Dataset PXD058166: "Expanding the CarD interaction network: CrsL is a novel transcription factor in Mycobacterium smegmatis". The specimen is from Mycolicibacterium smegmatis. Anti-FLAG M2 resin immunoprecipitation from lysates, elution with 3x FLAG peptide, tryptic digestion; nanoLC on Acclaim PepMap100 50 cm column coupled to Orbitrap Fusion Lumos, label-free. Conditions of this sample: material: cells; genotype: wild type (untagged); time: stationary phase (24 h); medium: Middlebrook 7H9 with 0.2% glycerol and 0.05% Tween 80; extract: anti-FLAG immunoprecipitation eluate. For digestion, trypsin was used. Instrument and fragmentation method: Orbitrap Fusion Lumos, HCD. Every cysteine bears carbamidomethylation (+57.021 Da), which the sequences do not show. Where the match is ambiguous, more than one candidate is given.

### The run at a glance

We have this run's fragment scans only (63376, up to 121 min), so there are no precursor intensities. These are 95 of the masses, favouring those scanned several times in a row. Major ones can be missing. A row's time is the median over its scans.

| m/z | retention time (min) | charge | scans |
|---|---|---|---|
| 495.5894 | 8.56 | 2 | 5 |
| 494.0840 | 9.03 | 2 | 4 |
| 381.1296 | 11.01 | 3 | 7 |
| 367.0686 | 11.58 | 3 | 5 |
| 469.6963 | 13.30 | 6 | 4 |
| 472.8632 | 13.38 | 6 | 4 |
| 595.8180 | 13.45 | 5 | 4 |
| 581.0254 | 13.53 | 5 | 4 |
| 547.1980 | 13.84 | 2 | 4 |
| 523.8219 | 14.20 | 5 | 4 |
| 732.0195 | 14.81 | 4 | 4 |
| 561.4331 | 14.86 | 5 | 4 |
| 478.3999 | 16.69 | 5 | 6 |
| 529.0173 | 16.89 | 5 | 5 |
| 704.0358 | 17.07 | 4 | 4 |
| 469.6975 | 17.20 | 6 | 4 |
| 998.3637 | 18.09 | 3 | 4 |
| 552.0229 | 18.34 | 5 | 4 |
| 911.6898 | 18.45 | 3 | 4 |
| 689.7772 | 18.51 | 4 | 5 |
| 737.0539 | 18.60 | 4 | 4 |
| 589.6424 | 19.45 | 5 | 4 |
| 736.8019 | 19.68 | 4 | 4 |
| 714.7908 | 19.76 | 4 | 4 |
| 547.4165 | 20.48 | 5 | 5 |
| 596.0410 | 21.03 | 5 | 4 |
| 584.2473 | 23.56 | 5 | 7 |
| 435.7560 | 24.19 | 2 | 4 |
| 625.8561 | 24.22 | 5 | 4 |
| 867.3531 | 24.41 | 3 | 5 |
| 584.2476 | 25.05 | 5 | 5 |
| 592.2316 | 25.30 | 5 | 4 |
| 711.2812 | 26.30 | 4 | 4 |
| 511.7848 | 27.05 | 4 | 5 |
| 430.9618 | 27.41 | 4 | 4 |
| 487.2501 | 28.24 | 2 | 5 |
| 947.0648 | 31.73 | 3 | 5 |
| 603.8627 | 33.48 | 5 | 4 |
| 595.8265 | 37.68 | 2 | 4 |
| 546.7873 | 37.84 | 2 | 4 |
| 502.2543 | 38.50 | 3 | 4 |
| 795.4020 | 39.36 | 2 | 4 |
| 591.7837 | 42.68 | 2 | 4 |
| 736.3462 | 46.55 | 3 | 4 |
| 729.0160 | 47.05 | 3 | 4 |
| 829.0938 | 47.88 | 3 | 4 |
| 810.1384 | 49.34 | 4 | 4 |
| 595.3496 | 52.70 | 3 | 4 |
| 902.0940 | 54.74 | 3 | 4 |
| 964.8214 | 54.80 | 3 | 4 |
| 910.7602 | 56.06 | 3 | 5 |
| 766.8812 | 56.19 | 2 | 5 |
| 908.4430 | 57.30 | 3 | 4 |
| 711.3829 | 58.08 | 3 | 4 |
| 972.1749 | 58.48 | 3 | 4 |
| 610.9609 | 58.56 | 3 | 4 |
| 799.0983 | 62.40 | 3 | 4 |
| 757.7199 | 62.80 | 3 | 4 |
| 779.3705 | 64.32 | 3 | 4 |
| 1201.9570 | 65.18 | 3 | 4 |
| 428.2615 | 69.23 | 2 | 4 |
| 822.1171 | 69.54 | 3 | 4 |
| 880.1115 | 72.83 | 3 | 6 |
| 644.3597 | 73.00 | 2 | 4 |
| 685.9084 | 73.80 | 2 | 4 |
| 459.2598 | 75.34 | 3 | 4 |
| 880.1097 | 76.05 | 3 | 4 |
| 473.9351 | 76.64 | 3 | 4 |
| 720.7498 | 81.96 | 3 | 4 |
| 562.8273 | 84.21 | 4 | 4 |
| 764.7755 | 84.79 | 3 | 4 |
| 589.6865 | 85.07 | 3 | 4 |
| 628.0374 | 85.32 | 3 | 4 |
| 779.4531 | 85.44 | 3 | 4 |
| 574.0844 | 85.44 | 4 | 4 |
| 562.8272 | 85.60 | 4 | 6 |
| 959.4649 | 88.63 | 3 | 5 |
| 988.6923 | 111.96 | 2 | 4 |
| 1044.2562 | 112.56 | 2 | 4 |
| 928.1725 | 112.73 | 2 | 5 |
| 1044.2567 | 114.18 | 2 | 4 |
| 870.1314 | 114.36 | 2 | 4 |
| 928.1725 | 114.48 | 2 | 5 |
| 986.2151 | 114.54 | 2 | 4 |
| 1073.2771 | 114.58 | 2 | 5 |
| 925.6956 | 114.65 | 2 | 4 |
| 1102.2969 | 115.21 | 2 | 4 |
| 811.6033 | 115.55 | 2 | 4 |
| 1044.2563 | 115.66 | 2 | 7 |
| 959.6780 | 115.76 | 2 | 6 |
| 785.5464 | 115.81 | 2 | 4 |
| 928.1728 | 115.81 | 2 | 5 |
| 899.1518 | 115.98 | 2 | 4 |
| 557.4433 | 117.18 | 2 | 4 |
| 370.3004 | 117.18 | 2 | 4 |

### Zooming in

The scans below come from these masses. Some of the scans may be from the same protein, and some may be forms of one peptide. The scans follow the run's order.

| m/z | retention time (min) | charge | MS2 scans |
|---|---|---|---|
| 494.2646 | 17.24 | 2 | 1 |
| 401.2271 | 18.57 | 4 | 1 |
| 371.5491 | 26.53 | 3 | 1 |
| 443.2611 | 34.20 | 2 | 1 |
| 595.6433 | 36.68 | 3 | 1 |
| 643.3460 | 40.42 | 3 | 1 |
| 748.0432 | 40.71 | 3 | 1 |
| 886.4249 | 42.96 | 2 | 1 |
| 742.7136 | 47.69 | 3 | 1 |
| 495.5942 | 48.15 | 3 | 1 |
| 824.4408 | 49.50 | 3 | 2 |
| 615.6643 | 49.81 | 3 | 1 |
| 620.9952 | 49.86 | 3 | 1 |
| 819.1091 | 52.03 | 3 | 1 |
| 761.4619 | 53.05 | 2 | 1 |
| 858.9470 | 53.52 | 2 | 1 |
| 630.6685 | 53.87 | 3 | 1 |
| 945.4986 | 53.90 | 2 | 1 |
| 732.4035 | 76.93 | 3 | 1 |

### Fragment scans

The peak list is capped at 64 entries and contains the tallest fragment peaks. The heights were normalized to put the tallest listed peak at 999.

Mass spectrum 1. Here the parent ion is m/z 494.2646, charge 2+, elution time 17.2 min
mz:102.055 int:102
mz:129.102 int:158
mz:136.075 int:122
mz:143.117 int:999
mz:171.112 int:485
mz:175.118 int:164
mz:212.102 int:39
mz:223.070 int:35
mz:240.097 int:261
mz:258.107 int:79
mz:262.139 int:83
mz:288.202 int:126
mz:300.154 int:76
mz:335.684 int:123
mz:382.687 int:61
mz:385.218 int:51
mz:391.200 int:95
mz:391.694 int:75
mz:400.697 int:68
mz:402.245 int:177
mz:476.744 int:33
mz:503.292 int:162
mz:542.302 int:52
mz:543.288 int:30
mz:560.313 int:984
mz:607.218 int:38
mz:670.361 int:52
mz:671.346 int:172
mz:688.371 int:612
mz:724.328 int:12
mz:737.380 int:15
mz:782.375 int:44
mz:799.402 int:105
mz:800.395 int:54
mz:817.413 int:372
Peak annotations:
y1 175.118
y2 288.202
y3 402.245
y4 503.292
y5 560.313
y6 688.371
y7 817.413
b2 171.112
b3 300.154
y3-NH3 385.218
y5-H2O 542.302
y5-NH3 543.288
y6-H2O 670.361
y6-NH3 671.346
y6-H2O^2 335.684
y7-H2O 799.402
y7-NH3^2 400.697
a2 143.117
internal EQ-H2O 240.097
internal EQ 258.107
imm E 102.055
Top candidate: GLEQGTNLR
Reliability: very high
Protein: Glycerol-3-phosphate dehydrogenase [NAD(P)+] (gpsA, A0QRJ6)

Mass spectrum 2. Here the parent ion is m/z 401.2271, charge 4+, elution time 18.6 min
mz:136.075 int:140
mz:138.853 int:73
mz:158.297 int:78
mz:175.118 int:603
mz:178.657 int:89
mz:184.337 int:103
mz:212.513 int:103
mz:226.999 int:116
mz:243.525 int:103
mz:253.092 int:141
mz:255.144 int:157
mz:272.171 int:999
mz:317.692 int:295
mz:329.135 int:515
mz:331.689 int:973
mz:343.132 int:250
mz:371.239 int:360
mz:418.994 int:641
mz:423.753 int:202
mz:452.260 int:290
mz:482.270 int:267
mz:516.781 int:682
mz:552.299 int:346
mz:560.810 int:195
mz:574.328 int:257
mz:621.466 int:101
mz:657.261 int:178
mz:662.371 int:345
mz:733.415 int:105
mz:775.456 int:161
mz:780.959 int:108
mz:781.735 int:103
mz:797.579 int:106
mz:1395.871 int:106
Peak annotations:
y1 175.118
y2 272.171
y3 371.239
b6 662.371
b6^2 331.689
b7 775.456
b8^2 423.753
b9^2 452.260
b10^2 516.781
b11^2 552.299
y2-NH3 255.144
y4-NH3 482.270
Top candidate: ATRVPHIAGEAQVPR
Reliability: very high
Protein: Sulfate ABC transporter, ATP-binding protein (cysA, A0R0W4)

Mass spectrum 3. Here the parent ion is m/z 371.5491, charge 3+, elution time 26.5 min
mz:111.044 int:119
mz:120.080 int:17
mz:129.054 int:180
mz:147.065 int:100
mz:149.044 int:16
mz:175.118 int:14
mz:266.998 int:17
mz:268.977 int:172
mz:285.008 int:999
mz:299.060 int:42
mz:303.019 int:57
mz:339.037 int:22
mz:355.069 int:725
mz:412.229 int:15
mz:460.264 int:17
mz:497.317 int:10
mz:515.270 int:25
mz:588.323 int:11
Peak annotations:
y1 175.118
y3 460.264
y4 588.323
b4 412.229
Top candidate: RGPTLQWVR
Reliability: high
Protein: Glycerol-3-phosphate dehydrogenase [NAD(P)+] (gpsA, A0QRJ6)

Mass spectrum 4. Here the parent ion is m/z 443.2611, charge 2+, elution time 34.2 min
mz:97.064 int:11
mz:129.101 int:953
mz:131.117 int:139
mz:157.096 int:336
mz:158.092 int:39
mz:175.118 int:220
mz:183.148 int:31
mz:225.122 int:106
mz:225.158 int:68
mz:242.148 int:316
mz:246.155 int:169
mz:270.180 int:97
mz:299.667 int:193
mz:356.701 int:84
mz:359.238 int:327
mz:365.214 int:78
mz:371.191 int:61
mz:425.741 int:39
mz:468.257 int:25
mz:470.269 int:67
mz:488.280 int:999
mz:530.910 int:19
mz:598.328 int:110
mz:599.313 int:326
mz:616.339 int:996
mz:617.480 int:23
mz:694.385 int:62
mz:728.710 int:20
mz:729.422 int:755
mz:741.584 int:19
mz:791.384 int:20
Peak annotations:
y1 175.118
y2 246.155
y3 359.238
y4 488.280
y5 616.339
y6 729.422
y6^2 365.214
b2 157.096
b3 270.180
y1-NH3 158.092
y4-H2O 470.269
y5-H2O 598.328
y5-NH3 599.313
y5-H2O^2 299.667
y6-NH3^2 356.701
a2 129.101
internal LQ 242.148
internal LQE 371.191
Top candidate: GVLQELAR
Reliability: very high
Protein: Glycerol-3-phosphate dehydrogenase [NAD(P)+] (gpsA, A0QRJ6)

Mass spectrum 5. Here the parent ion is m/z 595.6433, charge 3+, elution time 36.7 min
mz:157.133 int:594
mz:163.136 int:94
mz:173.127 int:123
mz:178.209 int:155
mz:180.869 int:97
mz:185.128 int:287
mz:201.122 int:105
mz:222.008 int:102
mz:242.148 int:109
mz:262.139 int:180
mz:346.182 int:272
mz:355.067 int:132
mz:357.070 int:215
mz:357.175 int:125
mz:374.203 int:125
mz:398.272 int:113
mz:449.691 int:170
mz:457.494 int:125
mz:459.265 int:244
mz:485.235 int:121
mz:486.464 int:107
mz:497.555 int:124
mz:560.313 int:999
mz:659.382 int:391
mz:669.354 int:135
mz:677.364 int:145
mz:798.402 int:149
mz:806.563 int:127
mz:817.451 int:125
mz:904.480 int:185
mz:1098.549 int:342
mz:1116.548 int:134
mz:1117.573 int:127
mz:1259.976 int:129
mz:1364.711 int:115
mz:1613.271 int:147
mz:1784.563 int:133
Peak annotations:
y3 346.182
y4 459.265
y5 560.313
y6 659.382
y8 817.451
y9 904.480
b2 185.128
b7 669.354
y11-H2O 1098.549
a2 157.133
internal TV-CO 173.127
internal TV 201.122
internal IAG 242.148
internal LDQ 357.175
Top candidate: AIAGLDQPDSGTVTINGR
Reliability: high
Protein: Sulfate ABC transporter, ATP-binding protein (cysA, A0R0W4)

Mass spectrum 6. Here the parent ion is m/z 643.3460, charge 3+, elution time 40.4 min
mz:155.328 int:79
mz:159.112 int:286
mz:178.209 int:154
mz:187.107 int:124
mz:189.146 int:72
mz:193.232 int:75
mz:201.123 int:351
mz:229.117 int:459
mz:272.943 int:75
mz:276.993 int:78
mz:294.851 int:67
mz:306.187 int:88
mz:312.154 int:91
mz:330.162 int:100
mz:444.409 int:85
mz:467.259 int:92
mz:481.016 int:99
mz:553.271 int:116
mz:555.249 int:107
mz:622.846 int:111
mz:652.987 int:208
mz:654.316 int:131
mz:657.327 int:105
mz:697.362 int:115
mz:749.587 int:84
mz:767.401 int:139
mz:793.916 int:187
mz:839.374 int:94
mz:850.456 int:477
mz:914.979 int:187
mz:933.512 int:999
Peak annotations:
y8 933.512
y8^2 467.259
y15^2 793.916
y16^2 850.456
y17^2 914.979
b2 229.117
b14-H2O^2 697.362
a2 201.123
Top candidate: VELTSAASHVPFTAQITR
Reliability: low
Protein: Sulfate ABC transporter, ATP-binding protein (cysA, A0R0W4), if the peptide is right

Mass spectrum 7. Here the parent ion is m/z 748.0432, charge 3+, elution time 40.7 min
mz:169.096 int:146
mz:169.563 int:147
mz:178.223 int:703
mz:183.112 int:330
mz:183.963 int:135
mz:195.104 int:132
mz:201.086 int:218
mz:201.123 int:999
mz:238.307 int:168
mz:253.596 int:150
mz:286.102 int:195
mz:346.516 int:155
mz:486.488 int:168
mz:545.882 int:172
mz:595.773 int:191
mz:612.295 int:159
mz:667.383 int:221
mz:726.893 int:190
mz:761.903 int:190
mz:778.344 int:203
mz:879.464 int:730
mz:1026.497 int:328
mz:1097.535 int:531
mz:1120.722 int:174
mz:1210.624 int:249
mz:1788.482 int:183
Peak annotations:
y6 667.383
y8 879.464
y9 1026.497
y10 1097.535
y11 1210.624
y15^2 761.903
a2 201.123
internal AE 201.086
Top candidate: EVAEGYAAAAVLAM(ox)PDQHLAAK
Reliability: high
Protein: Glycerol-3-phosphate dehydrogenase [NAD(P)+] (gpsA, A0QRJ6)

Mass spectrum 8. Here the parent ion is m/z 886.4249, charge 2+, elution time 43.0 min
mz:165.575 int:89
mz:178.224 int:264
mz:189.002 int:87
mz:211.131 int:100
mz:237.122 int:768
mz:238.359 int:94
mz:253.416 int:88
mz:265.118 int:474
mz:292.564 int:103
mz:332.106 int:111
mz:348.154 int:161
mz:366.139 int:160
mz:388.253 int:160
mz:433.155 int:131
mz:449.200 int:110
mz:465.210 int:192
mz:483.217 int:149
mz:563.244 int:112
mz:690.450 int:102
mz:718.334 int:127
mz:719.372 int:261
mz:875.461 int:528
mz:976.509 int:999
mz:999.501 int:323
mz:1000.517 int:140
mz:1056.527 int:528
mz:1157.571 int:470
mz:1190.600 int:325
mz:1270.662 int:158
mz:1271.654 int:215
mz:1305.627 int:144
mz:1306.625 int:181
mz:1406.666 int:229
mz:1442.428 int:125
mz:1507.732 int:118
Peak annotations:
y4 388.253
y7 719.372
y9 875.461
y10 976.509
y12 1190.600
y13 1305.627
y14 1406.666
y15 1507.732
b2 265.118
b3-H2O 348.154
b4-H2O 449.200
a2 237.122
internal TDD 332.106
internal TTDD 433.155
y13 13C 1306.625
Top candidate: TYTTDDVTGVEMAGALK
Reliability: very high
Protein: Glycerol-3-phosphate dehydrogenase [NAD(P)+] (gpsA, A0QRJ6)
Further peaks fit a co-eluting peptide: ENGTVITGPALEEAVDR, 2+, precursor 885.95. Ions: y6 718.334, y9 999.501, y10 1056.527, y11 1157.571, y12 1270.662

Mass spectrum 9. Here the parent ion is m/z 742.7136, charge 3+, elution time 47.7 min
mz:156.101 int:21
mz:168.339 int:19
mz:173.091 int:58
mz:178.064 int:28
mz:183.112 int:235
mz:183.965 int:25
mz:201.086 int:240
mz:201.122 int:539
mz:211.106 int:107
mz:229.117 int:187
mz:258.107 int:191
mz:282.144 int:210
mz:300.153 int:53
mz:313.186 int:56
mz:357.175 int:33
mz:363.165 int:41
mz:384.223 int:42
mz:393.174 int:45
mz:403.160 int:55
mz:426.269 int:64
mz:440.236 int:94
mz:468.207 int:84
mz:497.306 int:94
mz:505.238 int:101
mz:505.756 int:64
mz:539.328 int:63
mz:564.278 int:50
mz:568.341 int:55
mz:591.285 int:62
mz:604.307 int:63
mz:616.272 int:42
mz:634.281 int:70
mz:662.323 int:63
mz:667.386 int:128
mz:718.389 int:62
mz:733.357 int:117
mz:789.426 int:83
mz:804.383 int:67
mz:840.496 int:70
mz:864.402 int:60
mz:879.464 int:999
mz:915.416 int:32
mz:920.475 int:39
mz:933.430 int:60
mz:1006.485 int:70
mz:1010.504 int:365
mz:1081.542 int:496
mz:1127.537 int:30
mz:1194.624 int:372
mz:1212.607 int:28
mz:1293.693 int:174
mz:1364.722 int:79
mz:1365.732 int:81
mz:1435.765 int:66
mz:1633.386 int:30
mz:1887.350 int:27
Compared with scan 7, this peptide measures about 15.99 Da lighter. The peaks in common include scan 7's y6 and y8. Shifted by that mass: that scan's y9 to 1010.504, y10 to 1081.542, y11 to 1194.624.
Peak annotations:
y5 539.328
y6 667.386
y8 879.464
y8^2 440.236
y9 1010.504
y9^2 505.756
y10 1081.542
y11 1194.624
y12 1293.693
y13 1364.722
y14 1435.765
y14^2 718.389
y16^2 789.426
b2 229.117
b3 300.153
b10 933.430
b2-H2O 211.106
b3-H2O 282.144
b5-H2O 468.207
b10-H2O 915.416
a2 201.122
internal AE-CO 173.091
internal AE 201.086
internal AEG 258.107
internal AAAV 313.186
internal VAEG 357.175
internal GYAA 363.165
internal PDQHL 591.285
internal PDQHLA 662.323
y13 13C 1365.732
Top candidate: EVAEGYAAAAVLAMPDQHLAAK
Reliability: very high
Protein: Glycerol-3-phosphate dehydrogenase [NAD(P)+] (gpsA, A0QRJ6)

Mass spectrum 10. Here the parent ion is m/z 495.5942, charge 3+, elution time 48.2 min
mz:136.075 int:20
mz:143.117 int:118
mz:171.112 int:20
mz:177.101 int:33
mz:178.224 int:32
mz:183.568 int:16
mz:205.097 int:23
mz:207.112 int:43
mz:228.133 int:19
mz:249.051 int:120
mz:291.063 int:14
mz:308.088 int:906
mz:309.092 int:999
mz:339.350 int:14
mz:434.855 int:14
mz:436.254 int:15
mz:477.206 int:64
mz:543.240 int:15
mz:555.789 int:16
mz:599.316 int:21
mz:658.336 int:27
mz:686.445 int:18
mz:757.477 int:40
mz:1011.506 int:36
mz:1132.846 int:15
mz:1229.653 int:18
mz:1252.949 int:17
Peak annotations:
y4 436.254
y5 599.316
y8 1011.506
y9^2 555.789
b2 171.112
b3 228.133
a2 143.117
imm Y 136.075
Top candidate: GIGFVFQHYAAFK
Reliability: high
Protein: Sulfate ABC transporter, ATP-binding protein (cysA, A0R0W4)

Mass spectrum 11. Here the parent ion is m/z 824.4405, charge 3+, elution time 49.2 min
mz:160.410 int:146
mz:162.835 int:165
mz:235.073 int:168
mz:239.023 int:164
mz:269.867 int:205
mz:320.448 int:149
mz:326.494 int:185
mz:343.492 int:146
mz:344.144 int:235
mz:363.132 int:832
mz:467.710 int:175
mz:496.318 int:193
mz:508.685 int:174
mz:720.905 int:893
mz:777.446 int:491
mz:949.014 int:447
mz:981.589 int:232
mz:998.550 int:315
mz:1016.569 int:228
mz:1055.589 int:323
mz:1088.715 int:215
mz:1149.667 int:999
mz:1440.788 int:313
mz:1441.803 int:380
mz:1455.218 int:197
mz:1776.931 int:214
Peak annotations:
y10 981.589
y12 1149.667
y15 1440.788
y15^2 720.905
y16^2 777.446
y19^2 949.014
y20^2 998.550
b2 235.073
b3 363.132
internal VDE 344.144
y15 13C 1441.803
Top candidate: M(ox)SQIVDEVLPGHPAGILAGPNIAR
Reliability: high
Protein: Glycerol-3-phosphate dehydrogenase [NAD(P)+] (gpsA, A0QRJ6)

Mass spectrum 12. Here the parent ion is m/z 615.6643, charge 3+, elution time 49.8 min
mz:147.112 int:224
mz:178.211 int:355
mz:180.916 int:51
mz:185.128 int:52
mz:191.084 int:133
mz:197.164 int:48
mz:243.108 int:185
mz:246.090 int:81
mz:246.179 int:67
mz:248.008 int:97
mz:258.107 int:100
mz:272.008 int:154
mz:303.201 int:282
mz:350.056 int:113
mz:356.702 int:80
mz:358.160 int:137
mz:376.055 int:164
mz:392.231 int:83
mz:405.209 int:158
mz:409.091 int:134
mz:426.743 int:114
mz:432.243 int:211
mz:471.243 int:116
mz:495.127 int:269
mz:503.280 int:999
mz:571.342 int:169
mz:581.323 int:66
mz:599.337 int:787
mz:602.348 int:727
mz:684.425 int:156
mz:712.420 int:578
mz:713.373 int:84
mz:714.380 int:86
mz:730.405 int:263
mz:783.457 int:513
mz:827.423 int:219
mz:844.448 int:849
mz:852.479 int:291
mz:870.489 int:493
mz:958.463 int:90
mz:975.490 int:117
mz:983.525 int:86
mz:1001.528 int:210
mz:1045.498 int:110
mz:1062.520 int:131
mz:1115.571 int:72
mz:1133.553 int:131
Peak annotations:
y1 147.112
y2 246.179
y3 303.201
y4 432.243
y5 503.280
y6 602.348
y7 730.405
y8 844.448
y9 975.490
y10 1062.520
y11 1133.553
b5 599.337
b6 712.420
b7 783.457
b7^2 392.231
b8 870.489
b9 1001.528
b10 1115.571
y7-NH3 713.373
y7-H2O^2 356.702
y8-NH3 827.423
y9-NH3 958.463
y10-NH3 1045.498
b5-H2O 581.323
b8-H2O 852.479
b8-H2O^2 426.743
b9-H2O 983.525
a5 571.342
a6 684.425
internal IA 185.128
internal NQ 243.108
internal MN 246.090
internal AEG 258.107
internal IDE 358.160
internal IDEI 471.243
Top candidate: KIDEIIASMNQVAEGVK
Reliability: very high
Protein: Glycerol-3-phosphate dehydrogenase [NAD(P)+] (gpsA, A0QRJ6)

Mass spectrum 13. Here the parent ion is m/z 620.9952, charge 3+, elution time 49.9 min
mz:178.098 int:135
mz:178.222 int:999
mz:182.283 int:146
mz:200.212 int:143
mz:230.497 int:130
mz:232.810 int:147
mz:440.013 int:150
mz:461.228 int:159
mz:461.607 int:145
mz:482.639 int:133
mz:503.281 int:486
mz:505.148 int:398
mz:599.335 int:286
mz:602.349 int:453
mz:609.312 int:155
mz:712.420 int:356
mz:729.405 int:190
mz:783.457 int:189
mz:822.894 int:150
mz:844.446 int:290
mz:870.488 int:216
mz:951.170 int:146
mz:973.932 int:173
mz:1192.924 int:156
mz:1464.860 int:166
Against scan 12, the neutral mass is about 15.99 Da heavier. Shared peaks include that scan's b5, b6, b7, b8, y5, y6 and y8.
Peak annotations:
y5 503.281
y6 602.349
y8 844.446
b5 599.335
b6 712.420
b7 783.457
b8 870.488
Top candidate: KIDEIIASM(ox)NQVAEGVK
Reliability: high
Protein: Glycerol-3-phosphate dehydrogenase [NAD(P)+] (gpsA, A0QRJ6)

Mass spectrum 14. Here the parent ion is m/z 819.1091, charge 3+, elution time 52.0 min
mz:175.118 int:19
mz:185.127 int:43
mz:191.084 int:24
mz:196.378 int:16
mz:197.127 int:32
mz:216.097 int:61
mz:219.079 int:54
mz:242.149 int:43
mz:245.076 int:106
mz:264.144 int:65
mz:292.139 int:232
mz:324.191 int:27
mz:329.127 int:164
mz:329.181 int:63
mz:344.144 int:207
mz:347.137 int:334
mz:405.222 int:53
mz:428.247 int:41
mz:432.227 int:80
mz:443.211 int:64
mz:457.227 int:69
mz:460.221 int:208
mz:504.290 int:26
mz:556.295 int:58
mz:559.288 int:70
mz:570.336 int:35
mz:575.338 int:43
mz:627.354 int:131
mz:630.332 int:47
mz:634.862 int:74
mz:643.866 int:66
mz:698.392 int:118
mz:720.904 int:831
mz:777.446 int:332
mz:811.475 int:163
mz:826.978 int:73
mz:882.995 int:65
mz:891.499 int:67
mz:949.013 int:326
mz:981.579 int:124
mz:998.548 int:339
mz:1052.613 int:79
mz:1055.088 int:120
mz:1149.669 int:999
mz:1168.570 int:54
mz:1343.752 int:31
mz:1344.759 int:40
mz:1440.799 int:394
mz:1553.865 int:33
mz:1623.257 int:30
Against scan 11, this peptide measures about 15.99 Da lighter. Recurring here: scan 11's y10, y12, y15, y15^2, y16^2, y19^2 and y20^2. Shifted by that mass: that scan's b2 to 219.079, b3 to 347.137.
Peak annotations:
y1 175.118
y5 570.336
y6 627.354
y7 698.392
y8 811.475
y10 981.579
y11 1052.613
y12 1149.669
y12^2 575.338
y13^2 643.866
y14 1343.752
y15 1440.799
y15^2 720.904
y16^2 777.446
y17^2 826.978
y18^2 891.499
y19^2 949.013
y20^2 998.548
y21^2 1055.088
b2 219.079
b3 347.137
b4 460.221
b5 559.288
y18-NH3^2 882.995
b3-H2O 329.127
a2 191.084
a4 432.227
internal LA 185.127
internal SQ 216.097
internal QI 242.149
internal DE 245.076
internal PGH 292.139
internal SQI 329.181
internal VDE 344.144
internal LPGH 405.222
internal SQIV 428.247
internal VDEV 443.211
internal IVDE 457.227
y14 13C 1344.759
Top candidate: MSQIVDEVLPGHPAGILAGPNIAR
Reliability: very high
Protein: Glycerol-3-phosphate dehydrogenase [NAD(P)+] (gpsA, A0QRJ6)

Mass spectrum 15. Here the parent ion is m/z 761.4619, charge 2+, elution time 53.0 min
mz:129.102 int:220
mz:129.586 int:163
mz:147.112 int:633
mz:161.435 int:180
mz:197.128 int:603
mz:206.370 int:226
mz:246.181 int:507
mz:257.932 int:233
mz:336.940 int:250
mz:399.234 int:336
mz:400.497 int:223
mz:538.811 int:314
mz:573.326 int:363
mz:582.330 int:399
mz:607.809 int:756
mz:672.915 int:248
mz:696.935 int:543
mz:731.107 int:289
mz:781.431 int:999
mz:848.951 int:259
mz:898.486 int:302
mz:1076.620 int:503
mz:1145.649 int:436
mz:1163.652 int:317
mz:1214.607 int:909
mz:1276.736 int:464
Peak annotations:
y1 147.112
y2 246.181
y12^2 696.935
b3 399.234
b6 781.431
b9 1076.620
b9^2 538.811
b10 1163.652
b10^2 582.330
b11 1276.736
y1-H2O 129.102
b10-H2O 1145.649
b10-H2O^2 573.326
internal VP 197.128
Top candidate: ELRPWVPVVSLVK
Reliability: very high
Protein: Glycerol-3-phosphate dehydrogenase [NAD(P)+] (gpsA, A0QRJ6)

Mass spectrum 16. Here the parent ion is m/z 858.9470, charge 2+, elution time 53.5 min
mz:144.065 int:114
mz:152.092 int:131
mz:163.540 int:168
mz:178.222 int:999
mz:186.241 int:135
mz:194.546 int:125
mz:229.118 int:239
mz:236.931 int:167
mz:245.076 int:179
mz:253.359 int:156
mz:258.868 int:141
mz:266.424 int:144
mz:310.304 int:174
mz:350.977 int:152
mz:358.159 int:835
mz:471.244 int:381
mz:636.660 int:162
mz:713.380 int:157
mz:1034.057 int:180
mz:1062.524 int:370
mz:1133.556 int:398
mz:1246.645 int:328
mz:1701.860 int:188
Relative to scan 12, this peptide measures about 128.09 Da lighter. Shared peaks include scan 12's y10 and y11. Shifted by that mass: scan 12's b5 to 471.244 (b4 here).
Peak annotations:
y10 1062.524
y11 1133.556
y12 1246.645
b2 229.118
b3 358.159
b4 471.244
y7-NH3 713.380
internal DE 245.076
Top candidate: IDEIIASMNQVAEGVK
Reliability: high
Protein: Glycerol-3-phosphate dehydrogenase [NAD(P)+] (gpsA, A0QRJ6)

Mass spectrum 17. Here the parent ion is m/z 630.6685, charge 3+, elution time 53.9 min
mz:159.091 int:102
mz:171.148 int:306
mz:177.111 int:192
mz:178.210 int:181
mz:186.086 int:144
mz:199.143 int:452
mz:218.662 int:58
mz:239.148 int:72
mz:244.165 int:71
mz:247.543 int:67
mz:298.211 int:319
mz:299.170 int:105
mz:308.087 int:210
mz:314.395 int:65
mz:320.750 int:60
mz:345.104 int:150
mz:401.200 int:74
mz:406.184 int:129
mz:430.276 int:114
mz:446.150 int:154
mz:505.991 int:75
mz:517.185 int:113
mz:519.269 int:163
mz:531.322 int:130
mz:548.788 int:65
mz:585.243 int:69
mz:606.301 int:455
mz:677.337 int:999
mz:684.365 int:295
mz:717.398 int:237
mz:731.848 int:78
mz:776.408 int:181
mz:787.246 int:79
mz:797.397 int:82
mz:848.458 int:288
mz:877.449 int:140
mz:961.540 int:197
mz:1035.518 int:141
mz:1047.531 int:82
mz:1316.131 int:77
Peak annotations:
y3 406.184
y4 519.269
y5 606.301
y6 677.337
y7 776.408
y8 877.449
y10 1035.518
b2 199.143
b3 298.211
a2 171.148
imm W 159.091
Top candidate: VVVLGGGSWGTTVASICAR
Reliability: very high
Protein: Glycerol-3-phosphate dehydrogenase [NAD(P)+] (gpsA, A0QRJ6)
Further peaks fit a co-eluting peptide: RLDDIAYGTGLWTGVVR, 3+, precursor 631.34. Ions: y4 430.276, y5 531.322, b6 684.365, y6 717.398

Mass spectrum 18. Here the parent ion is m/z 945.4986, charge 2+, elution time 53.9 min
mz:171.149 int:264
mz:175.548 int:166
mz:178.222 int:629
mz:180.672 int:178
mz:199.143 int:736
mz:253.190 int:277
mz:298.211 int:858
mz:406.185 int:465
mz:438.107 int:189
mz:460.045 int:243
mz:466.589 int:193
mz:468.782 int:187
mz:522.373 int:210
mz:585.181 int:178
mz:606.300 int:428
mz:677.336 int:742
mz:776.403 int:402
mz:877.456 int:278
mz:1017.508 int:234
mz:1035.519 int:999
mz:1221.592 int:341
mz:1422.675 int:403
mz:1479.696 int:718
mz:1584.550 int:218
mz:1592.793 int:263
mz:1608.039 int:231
The same neutral mass as scan 17, in a different charge state and at about the same time. Recurring here: scan 17's b2, b3, y3, y5, y6, y7, y8 and y10.
Peak annotations:
y3 406.185
y5 606.300
y6 677.336
y7 776.403
y8 877.456
y10 1035.519
y11 1221.592
y14 1422.675
y15 1479.696
y16 1592.793
b2 199.143
b3 298.211
y10-H2O 1017.508
a2 171.149
Top candidate: VVVLGGGSWGTTVASICAR
Reliability: very high
Protein: Glycerol-3-phosphate dehydrogenase [NAD(P)+] (gpsA, A0QRJ6)

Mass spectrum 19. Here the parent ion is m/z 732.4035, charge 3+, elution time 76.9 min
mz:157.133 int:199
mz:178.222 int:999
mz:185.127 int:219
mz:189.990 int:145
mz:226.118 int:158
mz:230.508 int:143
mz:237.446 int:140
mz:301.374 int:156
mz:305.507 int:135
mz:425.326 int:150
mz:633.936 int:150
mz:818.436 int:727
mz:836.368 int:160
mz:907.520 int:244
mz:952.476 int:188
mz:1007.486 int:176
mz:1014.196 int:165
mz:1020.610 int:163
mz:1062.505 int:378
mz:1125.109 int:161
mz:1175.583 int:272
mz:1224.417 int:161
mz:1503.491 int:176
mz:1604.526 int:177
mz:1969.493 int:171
Peak annotations:
y8 818.436
y10 1062.505
y11 1175.583
b2 185.127
b9 907.520
b10 1020.610
a2 157.133
Top candidate: ALAVDPQVLLLDEPFGALDAK
Reliability: high
Protein: Sulfate ABC transporter, ATP-binding protein (cysA, A0R0W4)

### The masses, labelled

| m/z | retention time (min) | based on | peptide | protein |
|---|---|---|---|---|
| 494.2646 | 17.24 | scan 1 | GLEQGTNLR | gpsA |
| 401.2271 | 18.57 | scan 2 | ATRVPHIAGEAQVPR | cysA |
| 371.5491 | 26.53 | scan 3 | RGPTLQWVR | gpsA |
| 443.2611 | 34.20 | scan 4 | GVLQELAR | gpsA |
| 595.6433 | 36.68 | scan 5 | AIAGLDQPDSGTVTINGR | cysA |
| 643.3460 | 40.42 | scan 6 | VELTSAASHVPFTAQITR (uncertain) | cysA, if the peptide is right |
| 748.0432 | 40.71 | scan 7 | EVAEGYAAAAVLAM(ox)PDQHLAAK | gpsA |
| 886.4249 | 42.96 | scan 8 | TYTTDDVTGVEMAGALK | gpsA |
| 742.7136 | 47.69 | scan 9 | EVAEGYAAAAVLAMPDQHLAAK | gpsA |
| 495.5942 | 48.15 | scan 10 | GIGFVFQHYAAFK | cysA |
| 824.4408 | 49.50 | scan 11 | M(ox)SQIVDEVLPGHPAGILAGPNIAR | gpsA |
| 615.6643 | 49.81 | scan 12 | KIDEIIASMNQVAEGVK | gpsA |
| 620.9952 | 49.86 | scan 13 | KIDEIIASM(ox)NQVAEGVK | gpsA |
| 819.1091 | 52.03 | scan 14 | MSQIVDEVLPGHPAGILAGPNIAR | gpsA |
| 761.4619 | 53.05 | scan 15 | ELRPWVPVVSLVK | gpsA |
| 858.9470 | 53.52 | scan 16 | IDEIIASMNQVAEGVK | gpsA |
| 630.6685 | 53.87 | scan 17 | VVVLGGGSWGTTVASICAR | gpsA |
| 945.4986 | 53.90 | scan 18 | VVVLGGGSWGTTVASICAR | gpsA |
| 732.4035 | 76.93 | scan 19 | ALAVDPQVLLLDEPFGALDAK | cysA |

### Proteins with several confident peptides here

- Scans 1, 3, 4, 7, 8, 9, 11, 12, 13, 14, 15, 16, 17 and 18: 10 peptides of Glycerol-3-phosphate dehydrogenase [NAD(P)+] (gpsA, A0QRJ6). These scans cover residues 10-37, 92-167, 179-195 and 272-288 of its 341 residues.
- Scans 2, 5, 10 and 19: 4 peptides of Sulfate ABC transporter, ATP-binding protein (cysA, A0R0W4). These scans cover residues 57-74, 85-97, 156-176 and 333-347 of its 361 residues. Scan 6 may belong here too.